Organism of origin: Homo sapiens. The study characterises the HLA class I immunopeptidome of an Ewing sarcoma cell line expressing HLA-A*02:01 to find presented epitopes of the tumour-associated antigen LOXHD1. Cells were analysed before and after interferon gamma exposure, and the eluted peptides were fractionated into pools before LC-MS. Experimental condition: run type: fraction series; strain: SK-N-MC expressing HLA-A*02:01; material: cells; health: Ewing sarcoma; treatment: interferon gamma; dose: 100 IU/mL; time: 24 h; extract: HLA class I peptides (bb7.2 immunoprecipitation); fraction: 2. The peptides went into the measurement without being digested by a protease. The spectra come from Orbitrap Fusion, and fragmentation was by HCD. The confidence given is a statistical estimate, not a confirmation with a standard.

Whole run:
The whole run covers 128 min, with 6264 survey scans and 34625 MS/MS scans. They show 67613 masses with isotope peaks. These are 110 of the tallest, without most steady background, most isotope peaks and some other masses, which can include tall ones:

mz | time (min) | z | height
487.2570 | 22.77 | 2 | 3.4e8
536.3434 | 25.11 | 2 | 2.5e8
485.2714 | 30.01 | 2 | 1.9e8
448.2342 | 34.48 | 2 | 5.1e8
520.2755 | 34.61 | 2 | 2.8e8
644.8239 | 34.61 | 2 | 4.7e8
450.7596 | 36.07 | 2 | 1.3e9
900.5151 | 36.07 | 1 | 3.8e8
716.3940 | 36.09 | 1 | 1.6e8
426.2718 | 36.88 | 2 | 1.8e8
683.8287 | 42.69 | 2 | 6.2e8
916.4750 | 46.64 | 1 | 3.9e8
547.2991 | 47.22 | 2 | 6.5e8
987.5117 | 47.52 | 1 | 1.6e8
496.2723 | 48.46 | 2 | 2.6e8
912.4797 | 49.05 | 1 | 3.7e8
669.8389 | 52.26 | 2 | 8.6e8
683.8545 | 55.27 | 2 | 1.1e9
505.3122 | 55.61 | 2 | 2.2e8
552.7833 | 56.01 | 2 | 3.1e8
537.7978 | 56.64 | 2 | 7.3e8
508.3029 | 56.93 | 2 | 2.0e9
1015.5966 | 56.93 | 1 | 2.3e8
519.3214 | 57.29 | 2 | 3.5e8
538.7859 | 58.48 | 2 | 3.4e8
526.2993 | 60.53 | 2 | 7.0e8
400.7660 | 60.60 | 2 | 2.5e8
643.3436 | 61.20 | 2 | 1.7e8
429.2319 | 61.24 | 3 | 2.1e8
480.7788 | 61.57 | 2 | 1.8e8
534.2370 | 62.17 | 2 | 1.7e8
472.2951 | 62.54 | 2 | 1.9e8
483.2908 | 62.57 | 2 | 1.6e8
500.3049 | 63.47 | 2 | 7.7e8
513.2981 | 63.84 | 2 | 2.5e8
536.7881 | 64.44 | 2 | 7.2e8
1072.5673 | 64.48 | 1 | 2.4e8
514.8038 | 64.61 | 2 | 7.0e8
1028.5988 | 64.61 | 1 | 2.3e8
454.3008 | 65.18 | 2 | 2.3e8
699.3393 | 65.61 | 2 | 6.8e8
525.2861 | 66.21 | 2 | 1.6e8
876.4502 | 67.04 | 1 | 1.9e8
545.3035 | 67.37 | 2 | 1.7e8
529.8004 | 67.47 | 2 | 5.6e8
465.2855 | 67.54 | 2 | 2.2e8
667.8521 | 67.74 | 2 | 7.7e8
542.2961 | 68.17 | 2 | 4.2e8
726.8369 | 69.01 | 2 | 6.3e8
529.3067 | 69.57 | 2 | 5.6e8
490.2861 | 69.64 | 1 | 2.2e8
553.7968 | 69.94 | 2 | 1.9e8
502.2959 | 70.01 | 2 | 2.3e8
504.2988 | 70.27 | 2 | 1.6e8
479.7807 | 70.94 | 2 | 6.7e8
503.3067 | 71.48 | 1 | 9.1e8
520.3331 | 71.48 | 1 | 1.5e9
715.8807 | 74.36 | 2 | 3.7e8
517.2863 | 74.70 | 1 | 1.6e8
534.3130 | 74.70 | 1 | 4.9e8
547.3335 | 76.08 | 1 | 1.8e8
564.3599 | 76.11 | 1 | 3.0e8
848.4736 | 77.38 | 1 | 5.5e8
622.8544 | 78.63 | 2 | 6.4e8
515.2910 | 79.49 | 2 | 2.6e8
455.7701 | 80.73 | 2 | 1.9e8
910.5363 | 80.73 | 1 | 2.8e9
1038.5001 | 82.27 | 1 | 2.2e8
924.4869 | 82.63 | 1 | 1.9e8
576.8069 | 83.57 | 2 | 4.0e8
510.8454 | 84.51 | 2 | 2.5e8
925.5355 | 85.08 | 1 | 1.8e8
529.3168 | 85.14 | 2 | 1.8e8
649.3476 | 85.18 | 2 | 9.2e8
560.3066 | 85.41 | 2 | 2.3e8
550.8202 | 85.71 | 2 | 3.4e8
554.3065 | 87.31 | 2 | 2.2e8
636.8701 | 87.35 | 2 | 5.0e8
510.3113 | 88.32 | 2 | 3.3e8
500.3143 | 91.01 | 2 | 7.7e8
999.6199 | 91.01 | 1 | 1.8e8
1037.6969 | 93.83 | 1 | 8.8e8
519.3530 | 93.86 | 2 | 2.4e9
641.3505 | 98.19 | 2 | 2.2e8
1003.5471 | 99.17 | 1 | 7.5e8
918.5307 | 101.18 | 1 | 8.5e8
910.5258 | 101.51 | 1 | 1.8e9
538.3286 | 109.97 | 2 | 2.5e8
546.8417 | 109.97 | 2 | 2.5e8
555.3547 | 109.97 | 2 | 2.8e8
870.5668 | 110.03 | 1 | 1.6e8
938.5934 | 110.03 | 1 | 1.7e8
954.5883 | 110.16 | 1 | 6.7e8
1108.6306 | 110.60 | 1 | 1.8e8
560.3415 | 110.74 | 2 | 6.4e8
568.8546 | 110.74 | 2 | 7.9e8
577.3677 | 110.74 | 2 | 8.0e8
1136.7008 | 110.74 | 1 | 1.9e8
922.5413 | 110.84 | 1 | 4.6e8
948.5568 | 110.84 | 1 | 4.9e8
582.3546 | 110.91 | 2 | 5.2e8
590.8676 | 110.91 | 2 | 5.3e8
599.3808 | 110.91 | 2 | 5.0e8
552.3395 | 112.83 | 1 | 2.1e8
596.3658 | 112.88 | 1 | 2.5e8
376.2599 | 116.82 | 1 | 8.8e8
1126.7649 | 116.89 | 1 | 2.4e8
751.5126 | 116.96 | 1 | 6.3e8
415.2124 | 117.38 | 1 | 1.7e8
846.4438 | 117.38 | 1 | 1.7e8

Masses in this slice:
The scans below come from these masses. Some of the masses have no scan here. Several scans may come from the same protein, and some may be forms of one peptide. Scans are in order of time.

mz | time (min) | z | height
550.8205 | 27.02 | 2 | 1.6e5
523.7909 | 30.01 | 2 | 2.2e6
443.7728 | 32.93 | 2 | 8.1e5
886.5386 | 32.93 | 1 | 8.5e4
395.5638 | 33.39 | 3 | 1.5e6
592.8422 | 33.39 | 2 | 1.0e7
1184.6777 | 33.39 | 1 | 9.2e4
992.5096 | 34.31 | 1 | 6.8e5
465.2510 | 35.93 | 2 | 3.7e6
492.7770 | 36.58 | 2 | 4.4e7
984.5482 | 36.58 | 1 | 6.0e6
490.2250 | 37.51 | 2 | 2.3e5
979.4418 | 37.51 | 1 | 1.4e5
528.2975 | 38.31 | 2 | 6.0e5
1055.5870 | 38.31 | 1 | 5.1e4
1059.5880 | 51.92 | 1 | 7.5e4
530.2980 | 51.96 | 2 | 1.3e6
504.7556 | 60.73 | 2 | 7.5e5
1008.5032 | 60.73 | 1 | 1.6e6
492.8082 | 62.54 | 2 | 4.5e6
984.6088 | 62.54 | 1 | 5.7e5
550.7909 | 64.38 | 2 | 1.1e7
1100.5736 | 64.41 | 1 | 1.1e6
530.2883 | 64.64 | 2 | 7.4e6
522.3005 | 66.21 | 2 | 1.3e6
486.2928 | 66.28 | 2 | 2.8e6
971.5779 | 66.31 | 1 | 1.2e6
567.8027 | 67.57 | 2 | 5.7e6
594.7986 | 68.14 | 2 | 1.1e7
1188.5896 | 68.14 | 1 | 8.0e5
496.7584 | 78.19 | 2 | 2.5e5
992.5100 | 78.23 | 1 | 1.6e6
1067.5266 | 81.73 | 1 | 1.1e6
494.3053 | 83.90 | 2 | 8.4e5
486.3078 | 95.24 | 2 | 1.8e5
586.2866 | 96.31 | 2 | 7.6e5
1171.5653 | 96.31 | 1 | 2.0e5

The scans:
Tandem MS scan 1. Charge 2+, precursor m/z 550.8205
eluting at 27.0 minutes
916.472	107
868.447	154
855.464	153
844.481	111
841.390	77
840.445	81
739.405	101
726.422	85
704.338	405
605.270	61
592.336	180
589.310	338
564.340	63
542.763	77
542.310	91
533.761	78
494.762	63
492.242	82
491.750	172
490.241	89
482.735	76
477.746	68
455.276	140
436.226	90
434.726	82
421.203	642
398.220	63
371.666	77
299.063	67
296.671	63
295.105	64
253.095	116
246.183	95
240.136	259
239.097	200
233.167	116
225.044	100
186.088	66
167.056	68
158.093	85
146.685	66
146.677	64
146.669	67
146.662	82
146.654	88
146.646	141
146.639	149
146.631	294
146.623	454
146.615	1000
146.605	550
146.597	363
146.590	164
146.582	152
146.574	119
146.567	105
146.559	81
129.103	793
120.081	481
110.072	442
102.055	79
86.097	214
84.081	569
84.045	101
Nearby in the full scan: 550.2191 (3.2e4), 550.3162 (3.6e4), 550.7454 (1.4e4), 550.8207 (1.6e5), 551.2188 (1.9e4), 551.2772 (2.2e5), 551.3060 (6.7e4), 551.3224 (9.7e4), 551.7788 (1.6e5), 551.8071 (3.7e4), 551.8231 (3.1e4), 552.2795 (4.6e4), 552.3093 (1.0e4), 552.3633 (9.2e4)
Annotated peaks:
mz,ion
84.081,immonium K-NH3
240.136,b2-NH3
86.097,immonium L/I
855.464,b7
844.481,y7
84.045,immonium E-H2O
246.183,y2
542.310,precursor-NH3++
726.422,b6
102.055,immonium E
Interpretation: KQLQEVEKV
Estimated confidence: 85%
Other contenders: none close
Protein: GON-4-like protein (GON4L, Q3T8J9)

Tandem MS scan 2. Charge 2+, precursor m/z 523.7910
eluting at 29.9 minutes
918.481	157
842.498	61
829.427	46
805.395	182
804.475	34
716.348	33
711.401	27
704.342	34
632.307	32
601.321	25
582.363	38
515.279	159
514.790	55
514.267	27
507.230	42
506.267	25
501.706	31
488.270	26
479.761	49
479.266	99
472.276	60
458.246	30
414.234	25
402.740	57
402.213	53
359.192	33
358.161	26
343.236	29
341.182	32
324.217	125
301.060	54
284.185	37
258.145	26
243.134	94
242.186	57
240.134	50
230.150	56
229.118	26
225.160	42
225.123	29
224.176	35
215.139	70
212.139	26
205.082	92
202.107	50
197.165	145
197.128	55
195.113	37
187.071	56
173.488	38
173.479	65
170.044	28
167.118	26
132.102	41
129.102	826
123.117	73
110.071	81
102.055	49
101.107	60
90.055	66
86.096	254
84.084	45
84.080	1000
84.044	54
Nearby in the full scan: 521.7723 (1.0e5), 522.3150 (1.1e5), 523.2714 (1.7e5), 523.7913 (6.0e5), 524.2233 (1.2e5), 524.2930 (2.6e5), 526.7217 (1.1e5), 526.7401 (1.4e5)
Annotated peaks:
mz,ion
84.080,immonium K-NH3
86.096,immonium L/I
805.395,y7
515.279,precursor-NH3++
918.481,y8
479.266,b8++
205.082,y2
90.055,y1
842.498,b7
101.107,a1
472.276,internal LTKE
242.186,b2
187.071,y2-H2O
514.790,precursor-H2O++
84.044,immonium E-H2O
102.055,immonium E
225.160,b2-NH3
582.363,b5-H2O
224.176,b2-H2O
704.342,y6
359.192,internal TKE
341.182,internal TKE-H2O
343.236,b3
358.161,internal LED
Interpretation: KLTKELEDA
Estimated confidence: 99%
Other contenders: none close
Protein: Protein diaphanous homolog 1 (DIAPH1, O60610)

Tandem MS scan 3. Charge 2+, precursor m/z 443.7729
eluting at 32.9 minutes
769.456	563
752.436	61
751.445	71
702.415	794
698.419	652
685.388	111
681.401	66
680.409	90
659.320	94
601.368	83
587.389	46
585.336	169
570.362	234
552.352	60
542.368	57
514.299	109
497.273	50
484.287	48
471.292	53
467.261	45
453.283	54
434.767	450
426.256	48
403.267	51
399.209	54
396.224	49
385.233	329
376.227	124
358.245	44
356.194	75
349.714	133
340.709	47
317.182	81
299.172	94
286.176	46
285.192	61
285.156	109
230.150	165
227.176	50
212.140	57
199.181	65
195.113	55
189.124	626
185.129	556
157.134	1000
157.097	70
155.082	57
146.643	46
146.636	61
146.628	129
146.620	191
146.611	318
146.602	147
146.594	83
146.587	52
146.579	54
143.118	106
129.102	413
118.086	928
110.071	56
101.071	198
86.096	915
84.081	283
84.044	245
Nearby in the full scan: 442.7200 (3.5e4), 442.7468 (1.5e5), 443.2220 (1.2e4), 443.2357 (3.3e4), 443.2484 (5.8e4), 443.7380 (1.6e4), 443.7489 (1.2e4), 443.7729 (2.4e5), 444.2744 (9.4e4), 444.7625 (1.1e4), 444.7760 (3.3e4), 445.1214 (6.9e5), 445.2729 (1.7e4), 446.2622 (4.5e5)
Annotated peaks:
mz,ion
157.134,a2
118.086,y1
86.096,immonium L/I
702.415,y7
698.419,b7
189.124,y2
769.456,b8
185.129,b2
434.767,precursor-H2O++
129.102,internal GV-CO
385.233,b8++
84.081,immonium K-NH3
84.044,immonium Q-NH3
570.362,b6
101.071,immonium Q
230.150,internal TK
349.714,b7++
376.227,b8-H2O++
685.388,y7-NH3
285.156,internal GVQ
299.172,y3-H2O
680.409,b7-H2O
601.368,y6
317.182,y3
356.194,internal GVQA
751.445,b8-H2O
157.097,internal GV
285.192,internal KGV
752.436,b8-NH3
552.352,b6-H2O
212.140,internal TK-H2O
542.368,a6
453.283,b5-H2O
471.292,b5
340.709,b7-H2O++
286.176,b3
Interpretation: ALTKGVQAV
Estimated confidence: 99%
Other contenders: none close
Protein: Large subunit GTPase 1 homolog (LSG1, Q9H089)

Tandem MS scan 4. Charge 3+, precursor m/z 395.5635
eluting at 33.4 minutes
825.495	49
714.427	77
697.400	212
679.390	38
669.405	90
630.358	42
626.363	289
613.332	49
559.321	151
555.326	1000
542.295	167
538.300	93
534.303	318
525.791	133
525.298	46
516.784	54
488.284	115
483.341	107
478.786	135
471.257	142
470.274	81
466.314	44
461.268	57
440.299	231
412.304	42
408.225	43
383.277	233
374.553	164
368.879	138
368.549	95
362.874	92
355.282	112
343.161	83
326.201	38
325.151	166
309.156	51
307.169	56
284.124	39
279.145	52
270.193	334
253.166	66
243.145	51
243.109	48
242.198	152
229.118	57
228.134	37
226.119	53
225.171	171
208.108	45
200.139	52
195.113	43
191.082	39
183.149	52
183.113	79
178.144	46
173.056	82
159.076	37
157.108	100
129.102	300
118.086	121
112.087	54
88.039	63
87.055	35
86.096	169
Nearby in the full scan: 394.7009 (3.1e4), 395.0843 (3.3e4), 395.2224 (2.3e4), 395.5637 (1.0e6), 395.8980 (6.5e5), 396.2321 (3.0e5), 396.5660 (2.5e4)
Annotated peaks:
mz,ion
555.326,b5
270.193,b2
534.303,b10++
626.363,b6
383.277,b3
440.299,b4
697.400,b7
86.096,immonium L/I
542.295,y5-NH3
242.198,a2
559.321,y5
471.257,y4-NH3
525.791,b10-NH3++
118.086,y1
488.284,y4
355.282,a3
538.300,b5-NH3
669.405,a7
343.161,y3-NH3
173.056,internal GD
470.274,b9++
253.166,b2-NH3
88.039,immonium D
229.118,y2-NH3
461.268,b9-H2O++
307.169,y6-NH3++
112.087,immonium R-NH3
200.139,internal AK
243.145,internal KN
613.332,y6-NH3
825.495,b8
243.109,internal NQ
525.298,b10-H2O++
630.358,y6
412.304,a4
679.390,b7-H2O
228.134,y2-H2O
87.055,immonium N
Interpretation: RLIGDAAKNQV
Estimated confidence: 99%
Other contenders: none close
Protein: Heat shock cognate 71 kDa protein (HSPA8, P11142) (or a close relative)

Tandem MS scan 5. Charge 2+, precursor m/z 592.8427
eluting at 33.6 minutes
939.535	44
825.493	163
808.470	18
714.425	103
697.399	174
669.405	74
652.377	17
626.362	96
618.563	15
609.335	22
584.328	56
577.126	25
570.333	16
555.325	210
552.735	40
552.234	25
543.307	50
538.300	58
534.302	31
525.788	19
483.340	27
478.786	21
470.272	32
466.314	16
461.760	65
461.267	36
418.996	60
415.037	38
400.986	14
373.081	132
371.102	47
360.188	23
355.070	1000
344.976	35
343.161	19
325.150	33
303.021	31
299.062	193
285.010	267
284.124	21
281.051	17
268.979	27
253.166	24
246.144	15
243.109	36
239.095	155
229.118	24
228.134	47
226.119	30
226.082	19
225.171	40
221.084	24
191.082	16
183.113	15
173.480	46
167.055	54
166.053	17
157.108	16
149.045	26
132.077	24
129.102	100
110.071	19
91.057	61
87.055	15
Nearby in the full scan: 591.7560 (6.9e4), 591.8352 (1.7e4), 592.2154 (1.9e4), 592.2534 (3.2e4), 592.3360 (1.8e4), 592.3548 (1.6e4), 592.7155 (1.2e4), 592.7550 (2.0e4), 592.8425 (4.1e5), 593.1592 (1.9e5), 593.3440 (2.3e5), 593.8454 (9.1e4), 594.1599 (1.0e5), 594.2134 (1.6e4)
The same neutral mass as scan 4, in a different charge state and at about the same time. Shared peaks include that scan's b5, b6, b7, b8, b9++ and b10++.
Annotated peaks:
mz,ion
555.325,b5
697.399,b7
825.493,b8
626.362,b6
669.405,a7
461.760,b9-NH3++
538.300,b5-NH3
584.328,precursor-NH3++
228.134,y2-H2O
939.535,b9
461.267,b9-H2O++
470.272,b9++
534.302,b10++
229.118,y2-NH3
253.166,b2-NH3
360.188,y3
609.335,b6-NH3
525.788,b10-NH3++
343.161,y3-NH3
808.470,b8-NH3
246.144,y2
87.055,immonium N
Interpretation: RLIGDAAKNQV
Estimated confidence: 99%
Other contenders: none close
Protein: Heat shock cognate 71 kDa protein (HSPA8, P11142) (or a close relative)

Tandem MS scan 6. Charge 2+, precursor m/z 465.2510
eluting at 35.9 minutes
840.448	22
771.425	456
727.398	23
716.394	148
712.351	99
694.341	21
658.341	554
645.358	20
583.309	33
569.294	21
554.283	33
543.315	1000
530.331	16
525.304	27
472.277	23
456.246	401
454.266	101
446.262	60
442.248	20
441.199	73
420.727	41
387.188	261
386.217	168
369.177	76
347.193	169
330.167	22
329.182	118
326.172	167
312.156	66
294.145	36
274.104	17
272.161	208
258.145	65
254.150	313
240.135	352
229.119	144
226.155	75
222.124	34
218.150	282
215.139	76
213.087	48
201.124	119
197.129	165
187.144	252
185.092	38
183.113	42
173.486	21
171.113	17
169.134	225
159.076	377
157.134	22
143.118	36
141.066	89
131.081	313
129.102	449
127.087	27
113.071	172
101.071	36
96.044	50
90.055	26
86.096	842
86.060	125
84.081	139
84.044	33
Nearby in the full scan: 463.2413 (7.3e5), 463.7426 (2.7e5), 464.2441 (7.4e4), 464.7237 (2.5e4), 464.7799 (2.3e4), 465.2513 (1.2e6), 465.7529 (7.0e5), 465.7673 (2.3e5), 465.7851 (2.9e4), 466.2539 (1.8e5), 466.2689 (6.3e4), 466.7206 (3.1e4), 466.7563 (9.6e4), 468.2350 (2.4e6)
Annotated peaks:
mz,ion
543.315,y5
86.096,immonium L/I
658.341,y6
771.425,y7
456.246,precursor-H2O++
159.076,b2
240.135,internal EK-H2O
131.081,a2
254.150,b3-H2O
218.150,y2
387.188,b4
187.144,internal TL-CO
169.134,internal PV-CO
272.161,b3
347.193,y3
386.217,y7++
326.172,internal LDP
197.129,internal PV
229.119,internal LD
84.081,immonium K-NH3
201.124,y2-NH3
329.182,y3-H2O
454.266,internal PVEK
712.351,b7
141.066,b2-H2O
215.139,internal TL
369.177,b4-H2O
441.199,internal DPVE
312.156,internal DPV
258.145,internal EK
446.262,y4
213.087,internal DP
420.727,b8++
185.092,internal DP-CO
583.309,b6
84.044,immonium E-H2O
525.304,y5-H2O
90.055,y1
330.167,y3-NH3
840.448,b8
694.341,b7-H2O
Interpretation: GTLDPVEKA
Estimated confidence: 99%
Other contenders: none close
Protein: Heat shock cognate 71 kDa protein (HSPA8, P11142)

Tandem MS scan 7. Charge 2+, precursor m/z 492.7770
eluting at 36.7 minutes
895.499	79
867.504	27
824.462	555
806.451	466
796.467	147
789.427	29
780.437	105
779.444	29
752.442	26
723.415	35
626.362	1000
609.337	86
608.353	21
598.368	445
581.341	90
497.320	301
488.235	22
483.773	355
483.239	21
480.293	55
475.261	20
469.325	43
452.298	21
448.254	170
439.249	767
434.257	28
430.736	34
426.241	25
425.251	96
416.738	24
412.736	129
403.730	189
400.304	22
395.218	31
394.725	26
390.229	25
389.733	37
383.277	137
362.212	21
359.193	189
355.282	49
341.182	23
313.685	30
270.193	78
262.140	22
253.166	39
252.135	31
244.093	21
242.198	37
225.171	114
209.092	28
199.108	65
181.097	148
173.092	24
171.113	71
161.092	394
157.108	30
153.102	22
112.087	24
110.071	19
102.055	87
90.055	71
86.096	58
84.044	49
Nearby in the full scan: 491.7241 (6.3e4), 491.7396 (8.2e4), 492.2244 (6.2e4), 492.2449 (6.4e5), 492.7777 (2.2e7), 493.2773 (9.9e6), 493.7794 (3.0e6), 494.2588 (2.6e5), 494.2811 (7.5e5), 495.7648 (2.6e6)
Annotated peaks:
mz,ion
626.362,b5
439.249,b8-H2O++
824.462,b7
806.451,b7-H2O
598.368,a5
161.092,y2
483.773,precursor-H2O++
497.320,b4
359.193,y4
403.730,b7-H2O++
448.254,b8++
181.097,internal PT-H2O
796.467,a7
383.277,b3
412.736,b7++
102.055,immonium E
609.337,b5-NH3
895.499,b8
270.193,b2
171.113,internal PT-CO
90.055,y1
199.108,internal PT
86.096,immonium L/I
480.293,b4-NH3
84.044,immonium E-H2O
355.282,a3
469.325,a4
253.166,b2-NH3
242.198,a2
723.415,b6
313.685,b5++
867.504,a8
173.092,internal TA
112.087,immonium R-NH3
341.182,y4-H2O
262.140,y3
488.235,y5
362.212,b6++
244.093,internal NE
608.353,b5-H2O
Interpretation: RIINEPTAA
Estimated confidence: 99%
Other contenders: none close
Protein: Heat shock cognate 71 kDa protein (HSPA8, P11142) (or a close relative)

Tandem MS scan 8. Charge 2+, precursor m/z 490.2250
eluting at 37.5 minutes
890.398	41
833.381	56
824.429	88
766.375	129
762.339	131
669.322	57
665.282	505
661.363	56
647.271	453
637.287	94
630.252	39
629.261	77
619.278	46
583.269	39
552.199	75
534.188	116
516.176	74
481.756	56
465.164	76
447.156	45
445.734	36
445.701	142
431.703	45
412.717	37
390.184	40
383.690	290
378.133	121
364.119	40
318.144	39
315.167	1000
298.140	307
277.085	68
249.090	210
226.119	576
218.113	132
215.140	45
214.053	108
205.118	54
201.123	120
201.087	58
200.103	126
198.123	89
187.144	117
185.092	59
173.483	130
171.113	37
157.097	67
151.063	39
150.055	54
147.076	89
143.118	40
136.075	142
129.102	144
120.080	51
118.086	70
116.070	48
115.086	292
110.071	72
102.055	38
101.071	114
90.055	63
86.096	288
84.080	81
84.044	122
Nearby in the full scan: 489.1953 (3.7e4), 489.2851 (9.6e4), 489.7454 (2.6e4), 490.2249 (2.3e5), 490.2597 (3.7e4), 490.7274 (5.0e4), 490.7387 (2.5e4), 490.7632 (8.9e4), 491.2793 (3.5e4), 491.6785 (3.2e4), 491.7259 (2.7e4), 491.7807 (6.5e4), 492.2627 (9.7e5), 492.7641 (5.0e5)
Annotated peaks:
mz,ion
315.167,y3
226.119,internal PQ
665.282,b6
647.271,b6-H2O
298.140,y3-NH3
86.096,immonium L/I
249.090,b2
218.113,y2
762.339,b7
200.103,y2-H2O
84.044,immonium E-H2O
378.133,b3
201.123,internal SI
534.188,b5-H2O
101.071,immonium Q
637.287,a6
198.123,internal PQ-CO
465.164,b4
552.199,b5
277.085,internal M[Oxidation]E
90.055,y1
185.092,b2-CH4SO
201.087,y2-NH3
447.156,b4-H2O
890.398,b8
364.119,internal M[Oxidation]ES
102.055,immonium E
Interpretation: TM[Oxidation]ESSIPQA
Estimated confidence: 99%
Other contenders: none close
Protein: Histone deacetylase complex subunit SAP130 (SAP130, Q9H0E3)

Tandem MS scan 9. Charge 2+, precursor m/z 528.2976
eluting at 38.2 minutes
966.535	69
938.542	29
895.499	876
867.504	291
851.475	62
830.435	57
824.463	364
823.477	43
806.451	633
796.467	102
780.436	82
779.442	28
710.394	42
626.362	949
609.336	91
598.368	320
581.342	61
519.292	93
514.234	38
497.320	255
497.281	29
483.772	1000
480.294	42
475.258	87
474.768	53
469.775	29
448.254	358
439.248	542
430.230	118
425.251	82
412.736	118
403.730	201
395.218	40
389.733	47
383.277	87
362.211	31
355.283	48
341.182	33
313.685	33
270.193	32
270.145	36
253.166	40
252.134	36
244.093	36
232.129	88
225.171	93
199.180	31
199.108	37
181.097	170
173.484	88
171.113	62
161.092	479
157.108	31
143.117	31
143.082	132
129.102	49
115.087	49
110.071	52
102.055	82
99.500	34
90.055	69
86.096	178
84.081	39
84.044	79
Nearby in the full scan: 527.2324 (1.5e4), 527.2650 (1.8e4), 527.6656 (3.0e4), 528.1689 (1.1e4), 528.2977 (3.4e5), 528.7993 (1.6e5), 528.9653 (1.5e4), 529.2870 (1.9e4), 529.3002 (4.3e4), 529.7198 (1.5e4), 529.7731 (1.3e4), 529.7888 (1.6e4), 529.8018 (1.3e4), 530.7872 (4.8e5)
Relative to scan 7, the neutral mass is about 71.04 Da heavier. The peaks in common include scan 7's b5++, b6++, b7, b7++, b8, b8++, y1 and y2. Shifted by that mass: scan 7's y4 to 430.230 (y5 here).
Annotated peaks:
mz,ion
483.772,b9++
626.362,b5
895.499,b8
806.451,b7-H2O
439.248,b8-H2O++
161.092,y2
824.463,b7
448.254,b8++
598.368,a5
867.504,a8
497.320,b4
403.730,b7-H2O++
86.096,immonium L/I
181.097,internal PT-H2O
143.082,y2-H2O
430.230,y5
412.736,b7++
796.467,a7
519.292,precursor-H2O++
609.336,b5-NH3
232.129,y3
475.258,b9-NH3++
383.277,b3
102.055,immonium E
84.044,immonium E-H2O
966.535,b9
90.055,y1
171.113,internal PT-CO
474.768,b9-H2O++
355.283,a3
480.294,b4-NH3
253.166,b2-NH3
199.108,internal PT
270.145,internal PTA
252.134,internal PTA-H2O
244.093,internal NE
313.685,b5++
341.182,internal PTAA
270.193,b2
362.211,b6++
938.542,a9
Interpretation: RIINEPTAAA
Estimated confidence: 99%
Other contenders: none close
Protein: Heat shock cognate 71 kDa protein (HSPA8, P11142) (or a close relative)

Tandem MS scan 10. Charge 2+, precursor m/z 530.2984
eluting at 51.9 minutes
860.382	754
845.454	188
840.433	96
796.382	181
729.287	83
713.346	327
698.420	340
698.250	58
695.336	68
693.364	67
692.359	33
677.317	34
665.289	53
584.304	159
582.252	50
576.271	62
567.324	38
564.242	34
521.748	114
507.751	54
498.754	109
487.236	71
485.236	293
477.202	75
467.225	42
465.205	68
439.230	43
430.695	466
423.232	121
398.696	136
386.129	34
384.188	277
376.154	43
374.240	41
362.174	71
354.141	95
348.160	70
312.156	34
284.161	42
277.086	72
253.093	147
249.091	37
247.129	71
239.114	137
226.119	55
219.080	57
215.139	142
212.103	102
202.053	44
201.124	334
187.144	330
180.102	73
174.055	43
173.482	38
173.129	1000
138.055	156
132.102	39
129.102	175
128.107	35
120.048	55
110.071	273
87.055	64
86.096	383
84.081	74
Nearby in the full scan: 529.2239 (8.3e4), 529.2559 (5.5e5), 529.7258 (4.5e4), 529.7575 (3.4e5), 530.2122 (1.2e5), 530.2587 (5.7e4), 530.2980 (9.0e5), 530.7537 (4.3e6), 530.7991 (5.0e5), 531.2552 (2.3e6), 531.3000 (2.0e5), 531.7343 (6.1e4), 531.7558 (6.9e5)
Annotated peaks:
mz,ion
86.096,immonium L/I
698.420,y6
187.144,a2
845.454,y7
215.139,b2
423.232,y7++
84.081,immonium K-NH3
362.174,b3
87.055,immonium N
374.240,y3
132.102,y1
Interpretation: TLM[Oxidation]PNINKL
Estimated confidence: 99%
Other contenders: none close
Protein: Ectonucleotide pyrophosphatase/phosphodiesterase family member 3 (ENPP3, O14638)

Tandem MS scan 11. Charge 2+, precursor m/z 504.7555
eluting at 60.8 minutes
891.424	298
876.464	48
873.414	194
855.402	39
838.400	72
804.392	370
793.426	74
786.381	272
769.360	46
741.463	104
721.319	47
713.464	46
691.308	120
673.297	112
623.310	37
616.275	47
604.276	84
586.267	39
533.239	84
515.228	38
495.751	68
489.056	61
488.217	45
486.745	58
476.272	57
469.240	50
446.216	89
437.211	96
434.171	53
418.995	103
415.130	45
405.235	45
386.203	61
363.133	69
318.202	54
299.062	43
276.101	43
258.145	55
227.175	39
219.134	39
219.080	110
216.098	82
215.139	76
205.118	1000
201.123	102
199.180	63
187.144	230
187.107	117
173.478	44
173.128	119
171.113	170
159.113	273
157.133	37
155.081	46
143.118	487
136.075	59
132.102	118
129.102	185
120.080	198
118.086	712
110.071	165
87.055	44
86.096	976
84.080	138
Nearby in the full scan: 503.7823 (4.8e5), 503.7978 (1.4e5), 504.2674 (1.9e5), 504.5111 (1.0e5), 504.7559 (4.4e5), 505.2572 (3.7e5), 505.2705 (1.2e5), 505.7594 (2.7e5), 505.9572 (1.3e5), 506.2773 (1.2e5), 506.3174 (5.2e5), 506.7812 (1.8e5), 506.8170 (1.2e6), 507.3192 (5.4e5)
Annotated peaks:
mz,ion
205.118,y2
86.096,immonium L/I
118.086,y1
143.118,a2
804.392,b9
891.424,b10
786.381,b9-H2O
873.414,b10-H2O
171.113,b2
691.308,b8
173.128,internal LS-CO
187.107,y2-H2O
673.297,b8-H2O
219.080,internal AM[Oxidation]
201.123,internal LS
533.239,b6
604.276,b7
216.098,internal SGA
838.400,y9
363.133,internal SGAM[Oxidation]
495.751,precursor-H2O++
386.203,b5
476.272,y5
258.145,b3
318.202,y3
469.240,b6-CH4SO
405.235,y4
276.101,internal GAM[Oxidation]
586.267,b7-H2O
515.228,b6-H2O
623.310,y6
Interpretation: GLSGAM[Oxidation]ASISV
Estimated confidence: 99%
Other contenders: none close
Protein: HUWE1-associated protein modifying stress responses 1 (HAPSTR1, Q14CZ0)

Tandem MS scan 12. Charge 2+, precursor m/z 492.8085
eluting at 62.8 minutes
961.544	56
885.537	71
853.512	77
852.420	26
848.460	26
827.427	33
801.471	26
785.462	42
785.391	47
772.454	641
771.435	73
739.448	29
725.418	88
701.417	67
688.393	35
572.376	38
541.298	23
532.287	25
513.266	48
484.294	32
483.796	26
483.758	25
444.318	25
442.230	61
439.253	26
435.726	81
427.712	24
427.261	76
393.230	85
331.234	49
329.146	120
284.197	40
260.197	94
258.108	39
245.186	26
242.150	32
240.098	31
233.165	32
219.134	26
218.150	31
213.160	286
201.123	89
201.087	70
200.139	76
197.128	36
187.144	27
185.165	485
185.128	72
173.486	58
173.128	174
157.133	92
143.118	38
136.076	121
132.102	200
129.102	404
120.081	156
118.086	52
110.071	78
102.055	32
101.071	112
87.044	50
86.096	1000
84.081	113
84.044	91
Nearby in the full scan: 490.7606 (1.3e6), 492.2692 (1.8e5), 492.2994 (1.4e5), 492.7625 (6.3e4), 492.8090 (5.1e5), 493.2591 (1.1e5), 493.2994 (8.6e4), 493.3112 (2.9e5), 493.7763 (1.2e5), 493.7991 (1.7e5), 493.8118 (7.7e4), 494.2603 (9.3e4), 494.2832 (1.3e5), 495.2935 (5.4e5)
Annotated peaks:
mz,ion
86.096,immonium L/I
772.454,y7
185.165,a2
213.160,b2
132.102,y1
329.146,internal AEQ
84.081,immonium K-NH3
101.071,immonium Q
260.197,y2
157.133,internal IA-CO
84.044,immonium E-H2O
725.418,b7
853.512,b8
427.261,b8++
200.139,internal AK
185.128,internal IA
885.537,y8
201.087,internal AE
701.417,y6
442.230,internal IAEQ
331.234,y3
284.197,b3
258.108,internal EQ
572.376,y5
102.055,immonium E
242.150,internal QL
484.294,precursor-NH3++
240.098,internal EQ-H2O
444.318,y4
541.298,b5
Interpretation: VIAEQLAKL
Estimated confidence: 99%
Other contenders: none close
Protein: Conserved oligomeric Golgi complex subunit 5 (COG5, Q9UP83)

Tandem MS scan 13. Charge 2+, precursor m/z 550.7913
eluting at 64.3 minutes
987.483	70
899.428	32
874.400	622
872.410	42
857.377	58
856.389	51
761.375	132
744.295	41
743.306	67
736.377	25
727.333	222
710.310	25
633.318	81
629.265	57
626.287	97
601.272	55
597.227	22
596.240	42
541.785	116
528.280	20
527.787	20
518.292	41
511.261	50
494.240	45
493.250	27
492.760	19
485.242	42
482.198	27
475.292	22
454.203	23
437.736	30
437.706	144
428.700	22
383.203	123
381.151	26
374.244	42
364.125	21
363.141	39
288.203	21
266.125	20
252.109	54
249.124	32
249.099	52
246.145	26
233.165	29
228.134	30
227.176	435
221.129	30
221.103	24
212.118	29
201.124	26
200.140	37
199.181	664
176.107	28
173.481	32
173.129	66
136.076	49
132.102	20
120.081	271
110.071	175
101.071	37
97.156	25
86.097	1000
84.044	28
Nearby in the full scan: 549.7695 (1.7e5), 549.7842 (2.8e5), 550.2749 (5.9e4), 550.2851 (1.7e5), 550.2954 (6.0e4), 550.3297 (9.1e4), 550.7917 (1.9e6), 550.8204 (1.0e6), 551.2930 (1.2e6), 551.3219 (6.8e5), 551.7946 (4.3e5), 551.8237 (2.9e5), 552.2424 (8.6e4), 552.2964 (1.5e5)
Annotated peaks:
mz,ion
86.097,immonium L/I
199.181,a2
874.400,y7
227.176,b2
120.081,immonium F
727.333,y6
110.071,immonium H
437.706,y7++
383.203,y3
541.785,precursor-H2O++
626.287,y5
987.483,y8
857.377,y7-NH3
252.109,internal HN
856.389,y7-H2O
511.261,y4
494.240,y8++
485.242,b8++
374.244,b3
101.071,immonium Q
249.124,internal FT
228.134,y2-H2O
221.129,internal FT-CO
84.044,immonium Q-NH3
493.250,y4-H2O
482.198,internal TDQH
246.145,y2
381.151,internal DQH
710.310,y6-NH3
475.292,b4
428.700,y7-H2O++
266.125,internal QH
132.102,y1
Interpretation: LLFTDQHNI
Estimated confidence: 99%
Other contenders: none close
Protein: Breast cancer type 2 susceptibility protein (BRCA2, P51587)

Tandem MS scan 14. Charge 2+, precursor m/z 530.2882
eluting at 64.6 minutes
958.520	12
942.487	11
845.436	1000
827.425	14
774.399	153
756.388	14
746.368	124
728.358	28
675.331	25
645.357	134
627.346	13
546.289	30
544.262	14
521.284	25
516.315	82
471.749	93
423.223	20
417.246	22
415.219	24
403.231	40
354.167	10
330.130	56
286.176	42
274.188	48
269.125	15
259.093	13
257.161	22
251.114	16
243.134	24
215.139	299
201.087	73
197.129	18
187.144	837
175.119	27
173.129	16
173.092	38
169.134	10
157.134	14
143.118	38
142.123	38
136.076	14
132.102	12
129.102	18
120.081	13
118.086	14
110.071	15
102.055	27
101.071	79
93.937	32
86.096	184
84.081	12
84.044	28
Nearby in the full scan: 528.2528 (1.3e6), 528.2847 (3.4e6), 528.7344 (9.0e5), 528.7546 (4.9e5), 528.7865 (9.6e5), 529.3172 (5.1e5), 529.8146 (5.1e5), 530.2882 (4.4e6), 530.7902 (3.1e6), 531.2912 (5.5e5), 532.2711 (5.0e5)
Annotated peaks: none made
Interpretation: unassigned

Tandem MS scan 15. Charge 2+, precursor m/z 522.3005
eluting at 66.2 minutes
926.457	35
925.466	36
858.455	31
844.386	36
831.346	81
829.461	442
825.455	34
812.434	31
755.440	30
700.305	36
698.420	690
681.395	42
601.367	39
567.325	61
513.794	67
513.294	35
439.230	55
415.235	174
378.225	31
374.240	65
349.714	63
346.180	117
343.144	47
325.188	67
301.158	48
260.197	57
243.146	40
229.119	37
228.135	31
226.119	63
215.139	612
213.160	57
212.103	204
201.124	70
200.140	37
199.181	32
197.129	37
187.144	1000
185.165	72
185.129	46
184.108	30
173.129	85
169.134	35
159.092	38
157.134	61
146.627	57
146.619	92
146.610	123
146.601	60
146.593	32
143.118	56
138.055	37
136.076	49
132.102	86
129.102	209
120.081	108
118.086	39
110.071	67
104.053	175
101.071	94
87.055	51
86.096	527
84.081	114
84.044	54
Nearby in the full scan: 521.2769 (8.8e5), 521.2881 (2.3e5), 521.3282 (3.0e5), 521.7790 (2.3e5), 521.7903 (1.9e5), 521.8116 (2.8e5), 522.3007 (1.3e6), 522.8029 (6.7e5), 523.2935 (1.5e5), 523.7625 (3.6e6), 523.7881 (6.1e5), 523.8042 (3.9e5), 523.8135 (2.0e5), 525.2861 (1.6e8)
Relative to scan 10, this peptide measures about 16.00 Da lighter. Recurring here: scan 10's b2, y1, y3 and y6. Moved by the same mass, divided by the ion's charge: scan 10's b3 to 346.180, y7 to 829.461, y7++ to 415.235.
Annotated peaks:
mz,ion
187.144,a2
698.420,y6
215.139,b2
86.096,immonium L/I
829.461,y7
212.103,internal PN
104.053,immonium M
415.235,y7++
346.180,b3
84.081,immonium K-NH3
132.102,y1
325.188,internal PNI
374.240,y3
349.714,y6++
567.325,internal PNINK
260.197,y2
439.230,internal PNIN
87.055,immonium N
343.144,internal MPN
681.395,y6-NH3
243.146,internal NK
601.367,y5
200.140,internal NI-CO
197.129,b2-H2O
513.294,precursor-H2O++
228.135,internal NI
812.434,y7-NH3
184.108,internal PN-CO
Interpretation: TLMPNINKL
Estimated confidence: 99%
Other contenders: none close
Protein: Ectonucleotide pyrophosphatase/phosphodiesterase family member 3 (ENPP3, O14638)

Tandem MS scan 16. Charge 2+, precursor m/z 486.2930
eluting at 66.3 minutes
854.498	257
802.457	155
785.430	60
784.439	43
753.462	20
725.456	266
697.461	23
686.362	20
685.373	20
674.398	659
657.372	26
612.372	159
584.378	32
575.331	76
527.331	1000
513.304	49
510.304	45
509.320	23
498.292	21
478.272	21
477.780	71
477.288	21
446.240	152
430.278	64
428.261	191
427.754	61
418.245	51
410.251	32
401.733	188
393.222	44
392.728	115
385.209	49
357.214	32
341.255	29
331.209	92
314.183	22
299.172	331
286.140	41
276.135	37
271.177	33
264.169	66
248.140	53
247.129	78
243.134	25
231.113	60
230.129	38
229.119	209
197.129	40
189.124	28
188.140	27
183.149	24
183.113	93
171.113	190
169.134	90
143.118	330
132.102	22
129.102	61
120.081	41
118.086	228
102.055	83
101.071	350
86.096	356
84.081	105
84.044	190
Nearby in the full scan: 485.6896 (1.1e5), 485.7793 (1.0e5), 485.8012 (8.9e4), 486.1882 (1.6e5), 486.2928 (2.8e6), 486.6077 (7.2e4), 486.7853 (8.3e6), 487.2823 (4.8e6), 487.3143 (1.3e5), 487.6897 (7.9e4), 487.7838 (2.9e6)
Annotated peaks:
mz,ion
86.096,immonium L/I
725.456,b7
854.498,b8
118.086,y1
229.119,y2-H2O
84.044,immonium E-H2O
612.372,b6
84.081,immonium K-NH3
102.055,immonium E
247.129,y2
477.780,precursor-NH3++
427.754,b8++
385.209,internal VLGD
513.304,b5
286.140,internal LGD
584.378,a6
341.255,b3
697.461,a7
477.288,precursor-H2O++
Interpretation: KVLGDVIEV
Estimated confidence: 98%
Other contenders: none close
Protein: Alpha-crystallin B chain (CRYAB, P02511)
Apparently also in the isolation window: GLQFPVGRV [z=2] - b2 171.113, b3 299.172, y3 331.209, y4 430.278, b4 446.240, y5 527.331, y6 674.398, y7 802.457

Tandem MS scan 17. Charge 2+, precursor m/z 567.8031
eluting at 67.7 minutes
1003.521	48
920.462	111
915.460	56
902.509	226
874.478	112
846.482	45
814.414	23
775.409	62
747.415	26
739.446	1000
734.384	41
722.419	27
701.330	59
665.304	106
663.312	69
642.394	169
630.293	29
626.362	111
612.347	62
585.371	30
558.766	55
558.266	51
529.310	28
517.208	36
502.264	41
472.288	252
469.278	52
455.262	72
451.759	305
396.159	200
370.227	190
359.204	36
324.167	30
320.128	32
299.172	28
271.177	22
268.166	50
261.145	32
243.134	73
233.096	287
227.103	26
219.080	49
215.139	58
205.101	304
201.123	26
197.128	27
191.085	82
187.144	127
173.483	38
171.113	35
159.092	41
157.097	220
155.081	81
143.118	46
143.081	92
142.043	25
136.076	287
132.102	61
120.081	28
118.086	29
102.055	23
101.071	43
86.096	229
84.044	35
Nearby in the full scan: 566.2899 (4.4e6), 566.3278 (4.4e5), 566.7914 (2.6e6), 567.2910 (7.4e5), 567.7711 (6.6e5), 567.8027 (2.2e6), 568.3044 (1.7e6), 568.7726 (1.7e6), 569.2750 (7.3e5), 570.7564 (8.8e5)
Annotated peaks:
mz,ion
739.446,y7
451.759,y8++
205.101,a2
136.076,immonium Y
233.096,b2
472.288,y4
86.096,immonium L/I
902.509,y8
396.159,b3
370.227,y7++
642.394,y6
155.081,internal PG
455.262,y4-NH3
663.312,b6
132.102,y1
268.166,internal PGL
143.118,internal GL-CO
171.113,internal GL
585.371,y5
722.419,y7-NH3
271.177,y2-NH3
Interpretation: TMYPGLPSRL
Estimated confidence: 99%
Other contenders: none close
Protein: Actin-related protein 2 (ACTR2, P61160)

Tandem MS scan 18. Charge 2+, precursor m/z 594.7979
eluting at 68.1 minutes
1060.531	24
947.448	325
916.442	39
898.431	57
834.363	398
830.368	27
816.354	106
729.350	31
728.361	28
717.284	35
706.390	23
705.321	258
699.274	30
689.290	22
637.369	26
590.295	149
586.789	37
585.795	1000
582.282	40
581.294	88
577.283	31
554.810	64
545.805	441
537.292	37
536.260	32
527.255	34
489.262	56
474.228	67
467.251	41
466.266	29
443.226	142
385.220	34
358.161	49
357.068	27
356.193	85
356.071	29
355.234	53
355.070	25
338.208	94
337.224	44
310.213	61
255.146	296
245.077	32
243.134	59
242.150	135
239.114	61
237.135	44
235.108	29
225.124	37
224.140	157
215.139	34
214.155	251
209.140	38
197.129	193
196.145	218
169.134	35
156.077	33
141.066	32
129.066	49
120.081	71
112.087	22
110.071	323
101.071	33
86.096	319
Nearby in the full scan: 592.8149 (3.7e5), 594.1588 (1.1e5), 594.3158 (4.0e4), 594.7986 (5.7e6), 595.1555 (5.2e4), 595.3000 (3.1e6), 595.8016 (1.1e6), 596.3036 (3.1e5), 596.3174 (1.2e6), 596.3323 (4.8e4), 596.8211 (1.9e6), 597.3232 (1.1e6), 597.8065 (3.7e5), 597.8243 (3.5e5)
Annotated peaks:
mz,ion
585.795,precursor-H2O++
834.363,y7
947.448,y8
110.071,immonium H
86.096,immonium L/I
255.146,y2
705.321,y6
214.155,a2
224.140,b2-H2O
590.295,y5
443.226,y4
242.150,b2
816.354,y7-H2O
338.208,b3-NH3
581.294,b5-H2O
356.193,y3
120.081,immonium F
474.228,y8++
239.114,internal TH
243.134,internal IE
355.234,b3
358.161,internal IED
337.224,b3-H2O
237.135,y2-H2O
467.251,b4-NH3
582.282,b5-NH3
916.442,b8-H2O
225.124,b2-NH3
527.255,b9-H2O++
215.139,internal IE-CO
101.071,a1
536.260,b9++
245.077,internal ED
729.350,b6-NH3
466.266,b4-H2O
235.108,internal FS
728.361,b6-H2O
1060.531,y9
Interpretation: QLIEDFSTHV
Estimated confidence: 99%
Other contenders: none close
Protein: GON-4-like protein (GON4L, Q3T8J9) (or a close relative)

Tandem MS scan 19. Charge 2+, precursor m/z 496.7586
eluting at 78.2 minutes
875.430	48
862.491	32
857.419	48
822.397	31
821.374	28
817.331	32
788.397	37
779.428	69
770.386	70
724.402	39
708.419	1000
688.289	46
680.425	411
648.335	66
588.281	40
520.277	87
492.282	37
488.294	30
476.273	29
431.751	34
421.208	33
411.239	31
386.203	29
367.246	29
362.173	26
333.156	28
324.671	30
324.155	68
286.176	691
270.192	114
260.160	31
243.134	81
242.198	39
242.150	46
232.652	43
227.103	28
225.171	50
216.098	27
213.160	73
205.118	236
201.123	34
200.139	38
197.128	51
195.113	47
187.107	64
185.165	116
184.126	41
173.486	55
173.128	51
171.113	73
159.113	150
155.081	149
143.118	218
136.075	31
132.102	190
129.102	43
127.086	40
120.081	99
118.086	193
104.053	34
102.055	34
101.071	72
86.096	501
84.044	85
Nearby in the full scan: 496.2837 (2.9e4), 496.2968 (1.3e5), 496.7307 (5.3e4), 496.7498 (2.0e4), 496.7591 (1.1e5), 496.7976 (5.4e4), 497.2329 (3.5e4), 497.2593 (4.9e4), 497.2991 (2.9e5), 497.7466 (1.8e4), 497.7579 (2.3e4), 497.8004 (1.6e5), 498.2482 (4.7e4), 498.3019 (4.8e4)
Compared with scan 11, this peptide measures about 15.99 Da lighter. Shared peaks include that scan's b2, b5, y1, y2 and y5. Moved by the same mass: that scan's b7 to 588.281, b9 to 788.397, b10 to 875.430, y9 to 822.397.
Annotated peaks:
mz,ion
86.096,immonium L/I
205.118,y2
143.118,a2
118.086,y1
171.113,b2
770.386,b9-H2O
187.107,y2-H2O
875.430,b10
857.419,b10-H2O
588.281,b7
788.397,b9
104.053,immonium M
822.397,y9
476.273,y5
386.203,b5
216.098,internal SGA
Interpretation: GLSGAMASISV
Estimated confidence: 99%
Other contenders: none close
Protein: HUWE1-associated protein modifying stress responses 1 (HAPSTR1, Q14CZ0)
Apparently also in the isolation window: RLPPPFPGL [z=2] - y1 132.102, b2 270.192, y3 286.176, b3 367.246, b6 708.419, y7 724.402, b8 862.491

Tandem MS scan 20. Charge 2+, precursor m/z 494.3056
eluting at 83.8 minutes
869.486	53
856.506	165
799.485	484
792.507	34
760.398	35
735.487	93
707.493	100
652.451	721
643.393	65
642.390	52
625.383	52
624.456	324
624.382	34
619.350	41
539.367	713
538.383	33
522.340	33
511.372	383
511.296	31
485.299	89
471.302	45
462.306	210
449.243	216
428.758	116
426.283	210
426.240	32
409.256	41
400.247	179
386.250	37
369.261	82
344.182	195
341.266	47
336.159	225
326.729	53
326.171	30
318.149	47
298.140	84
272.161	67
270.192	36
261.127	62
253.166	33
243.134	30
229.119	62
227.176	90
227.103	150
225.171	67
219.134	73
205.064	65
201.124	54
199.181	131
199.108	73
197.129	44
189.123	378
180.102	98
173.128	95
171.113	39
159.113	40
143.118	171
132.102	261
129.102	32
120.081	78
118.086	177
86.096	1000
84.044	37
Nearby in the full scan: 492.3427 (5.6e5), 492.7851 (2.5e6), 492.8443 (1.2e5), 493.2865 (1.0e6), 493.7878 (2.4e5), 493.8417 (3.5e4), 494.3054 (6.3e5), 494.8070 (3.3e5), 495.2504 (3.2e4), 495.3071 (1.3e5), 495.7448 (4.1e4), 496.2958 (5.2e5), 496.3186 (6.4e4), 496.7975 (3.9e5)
Annotated peaks:
mz,ion
86.096,immonium L/I
652.451,b6
539.367,b5
799.485,b7
511.372,a5
189.123,y2
624.456,a6
132.102,y1
336.159,y3
449.243,y4
462.306,precursor-CH4SO++
426.283,b4
400.247,b7++
856.506,b8
199.181,internal IL-CO
428.758,b8++
735.487,b7-CH4SO
227.176,internal IL
485.299,precursor-H2O++
369.261,b3
272.161,y3-CH4SO
205.064,internal M[Oxidation]G
261.127,internal LM[Oxidation]
326.729,b6++
341.266,a3
318.149,y3-H2O
409.256,b4-NH3
619.350,y6
171.113,y2-H2O
270.192,b2
792.507,b8-CH4SO
253.166,b2-NH3
522.340,b5-NH3
Interpretation: RLVGILM[Oxidation]GL
Estimated confidence: 99%
Other contenders: none close
Protein: Probable E3 ubiquitin-protein ligase HECTD2 (HECTD2, Q5U5R9)

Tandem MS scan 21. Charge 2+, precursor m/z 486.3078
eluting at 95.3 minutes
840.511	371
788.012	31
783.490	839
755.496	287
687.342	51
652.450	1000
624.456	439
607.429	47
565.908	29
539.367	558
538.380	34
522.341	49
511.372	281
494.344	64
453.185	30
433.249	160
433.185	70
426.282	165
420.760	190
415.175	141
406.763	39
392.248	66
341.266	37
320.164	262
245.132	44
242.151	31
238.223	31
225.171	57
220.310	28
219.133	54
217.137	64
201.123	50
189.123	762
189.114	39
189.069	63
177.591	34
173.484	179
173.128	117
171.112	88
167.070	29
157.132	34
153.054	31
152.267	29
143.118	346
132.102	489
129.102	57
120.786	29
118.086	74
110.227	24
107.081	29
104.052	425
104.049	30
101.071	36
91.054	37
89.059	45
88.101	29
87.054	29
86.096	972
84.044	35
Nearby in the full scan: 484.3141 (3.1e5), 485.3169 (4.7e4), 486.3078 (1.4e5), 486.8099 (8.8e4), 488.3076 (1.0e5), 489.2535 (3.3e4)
Relative to scan 20, this peptide measures about 16.00 Da lighter. Shared peaks include scan 20's b4, b5, b6, y1 and y2. Moved by the same mass, divided by the ion's charge: that scan's b7 to 783.490, b7++ to 392.248, b8 to 840.511, b8++ to 420.760, y3 to 320.164.
Annotated peaks:
mz,ion
652.450,b6
86.096,immonium L/I
783.490,b7
189.123,y2
539.367,b5
132.102,y1
624.456,a6
104.052,immonium M
840.511,b8
755.496,a7
511.372,a5
320.164,y3
420.760,b8++
426.282,b4
433.249,y4
171.112,y2-H2O
392.248,b7++
217.137,internal LM-CO
189.069,internal MG
522.341,b5-NH3
245.132,internal LM
341.266,a3
Interpretation: RLVGILMGL
Estimated confidence: 99%
Other contenders: none close
Protein: Probable E3 ubiquitin-protein ligase HECTD2 (HECTD2, Q5U5R9)

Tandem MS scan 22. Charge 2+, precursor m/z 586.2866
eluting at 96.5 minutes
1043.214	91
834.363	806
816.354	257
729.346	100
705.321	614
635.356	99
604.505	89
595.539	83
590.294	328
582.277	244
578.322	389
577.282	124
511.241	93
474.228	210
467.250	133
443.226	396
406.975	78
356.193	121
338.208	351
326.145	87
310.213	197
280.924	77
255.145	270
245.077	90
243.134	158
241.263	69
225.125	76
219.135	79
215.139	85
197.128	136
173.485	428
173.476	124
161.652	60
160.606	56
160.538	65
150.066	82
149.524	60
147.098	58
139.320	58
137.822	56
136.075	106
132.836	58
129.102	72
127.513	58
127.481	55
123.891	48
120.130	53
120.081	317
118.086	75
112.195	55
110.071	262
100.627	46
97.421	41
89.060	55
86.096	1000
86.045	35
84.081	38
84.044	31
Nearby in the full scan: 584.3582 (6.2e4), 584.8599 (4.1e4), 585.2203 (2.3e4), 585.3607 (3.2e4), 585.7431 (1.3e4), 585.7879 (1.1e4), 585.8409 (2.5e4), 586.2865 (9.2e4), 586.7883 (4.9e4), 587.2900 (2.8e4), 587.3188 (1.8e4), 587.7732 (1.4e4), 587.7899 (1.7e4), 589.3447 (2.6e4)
Against scan 18, this peptide measures about 17.02 Da lighter. Recurring here: scan 18's y2, y3, y4, y5, y6, y7 and y8++. Moved by the same mass: that scan's b2 to 225.125, b3 to 338.208.
Annotated peaks:
mz,ion
86.096,immonium L/I
834.363,y7
705.321,y6
443.226,y4
338.208,b3
590.294,y5
120.081,immonium F
255.145,y2
110.071,immonium H
816.354,y7-H2O
582.277,b5
474.228,y8++
310.213,a3
243.134,internal IE
197.128,a2
467.250,b4
577.282,precursor-H2O++
356.193,y3
729.346,b6
245.077,internal ED
326.145,internal STH
215.139,internal IE-CO
225.125,b2
118.086,y1
84.044,a1
Interpretation: [Gln->pyro-Glu]-QLIEDFSTHV
Estimated confidence: 99%
Other contenders: none close
Protein: GON-4-like protein (GON4L, Q3T8J9) (or a close relative)

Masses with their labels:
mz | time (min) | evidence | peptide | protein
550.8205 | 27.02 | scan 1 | KQLQEVEKV | GON4L
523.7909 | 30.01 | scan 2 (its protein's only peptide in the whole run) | KLTKELEDA | DIAPH1 (rests on one peptide)
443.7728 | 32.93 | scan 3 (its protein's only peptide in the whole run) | ALTKGVQAV | LSG1 (rests on one peptide)
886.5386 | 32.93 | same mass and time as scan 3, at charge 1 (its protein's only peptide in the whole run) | ALTKGVQAV | LSG1 (rests on one peptide)
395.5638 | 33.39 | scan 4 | RLIGDAAKNQV | HSPA8 (or a close relative)
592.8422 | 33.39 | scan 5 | RLIGDAAKNQV | HSPA8 (or a close relative)
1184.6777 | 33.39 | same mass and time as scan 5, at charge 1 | RLIGDAAKNQV | HSPA8 (or a close relative)
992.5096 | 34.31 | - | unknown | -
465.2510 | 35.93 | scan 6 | GTLDPVEKA | HSPA8
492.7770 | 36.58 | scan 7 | RIINEPTAA | HSPA8 (or a close relative)
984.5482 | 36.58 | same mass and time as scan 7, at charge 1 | RIINEPTAA | HSPA8 (or a close relative)
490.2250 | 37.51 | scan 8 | TM[Oxidation]ESSIPQA | SAP130
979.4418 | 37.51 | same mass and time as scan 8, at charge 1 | TM[Oxidation]ESSIPQA | SAP130
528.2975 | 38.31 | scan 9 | RIINEPTAAA | HSPA8 (or a close relative)
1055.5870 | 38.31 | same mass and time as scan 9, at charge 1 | RIINEPTAAA | HSPA8 (or a close relative)
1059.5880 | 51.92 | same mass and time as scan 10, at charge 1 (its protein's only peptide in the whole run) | TLM[Oxidation]PNINKL | ENPP3 (rests on one peptide)
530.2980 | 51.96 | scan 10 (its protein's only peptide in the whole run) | TLM[Oxidation]PNINKL | ENPP3 (rests on one peptide)
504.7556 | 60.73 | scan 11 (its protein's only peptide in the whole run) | GLSGAM[Oxidation]ASISV | HAPSTR1 (rests on one peptide)
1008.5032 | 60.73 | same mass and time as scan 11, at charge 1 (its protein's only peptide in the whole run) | GLSGAM[Oxidation]ASISV | HAPSTR1 (rests on one peptide)
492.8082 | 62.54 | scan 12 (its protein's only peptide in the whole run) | VIAEQLAKL | COG5 (rests on one peptide)
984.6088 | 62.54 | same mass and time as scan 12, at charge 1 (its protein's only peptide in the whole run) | VIAEQLAKL | COG5 (rests on one peptide)
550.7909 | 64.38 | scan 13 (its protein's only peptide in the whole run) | LLFTDQHNI | BRCA2 (rests on one peptide)
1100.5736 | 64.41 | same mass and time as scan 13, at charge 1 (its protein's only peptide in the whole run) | LLFTDQHNI | BRCA2 (rests on one peptide)
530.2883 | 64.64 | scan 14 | unknown | -
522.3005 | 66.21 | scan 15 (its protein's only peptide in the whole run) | TLMPNINKL | ENPP3 (rests on one peptide)
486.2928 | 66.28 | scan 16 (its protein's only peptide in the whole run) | KVLGDVIEV | CRYAB (rests on one peptide)
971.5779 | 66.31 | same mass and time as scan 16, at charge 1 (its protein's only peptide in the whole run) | KVLGDVIEV | CRYAB (rests on one peptide)
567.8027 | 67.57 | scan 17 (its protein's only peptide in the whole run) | TMYPGLPSRL | ACTR2 (rests on one peptide)
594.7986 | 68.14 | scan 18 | QLIEDFSTHV | GON4L (or a close relative)
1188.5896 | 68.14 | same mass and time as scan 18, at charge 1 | QLIEDFSTHV | GON4L (or a close relative)
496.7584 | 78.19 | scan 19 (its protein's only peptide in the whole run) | GLSGAMASISV | HAPSTR1 (rests on one peptide)
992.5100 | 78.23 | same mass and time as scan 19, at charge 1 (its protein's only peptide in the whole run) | GLSGAMASISV | HAPSTR1 (rests on one peptide)
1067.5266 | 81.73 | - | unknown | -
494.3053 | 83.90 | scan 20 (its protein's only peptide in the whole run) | RLVGILM[Oxidation]GL | HECTD2 (rests on one peptide)
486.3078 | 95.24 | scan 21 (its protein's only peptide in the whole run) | RLVGILMGL | HECTD2 (rests on one peptide)
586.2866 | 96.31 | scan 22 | [Gln->pyro-Glu]-QLIEDFSTHV | GON4L (or a close relative)
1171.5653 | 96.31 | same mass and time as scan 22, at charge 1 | [Gln->pyro-Glu]-QLIEDFSTHV | GON4L (or a close relative)

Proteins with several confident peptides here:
- Scans 1, 18 and 22: 2 peptides of GON-4-like protein (GON4L, Q3T8J9). These scans cover residues 662-670 and 761-770 of its 2241 residues. 1 of the peptides could also come from a close relative.
- Scans 4, 5, 6, 7 and 9: 4 peptides of Heat shock cognate 71 kDa protein (HSPA8, P11142). These scans cover residues 49-59, 171-180 and 312-320 of its 646 residues. 3 of the peptides could also come from a close relative.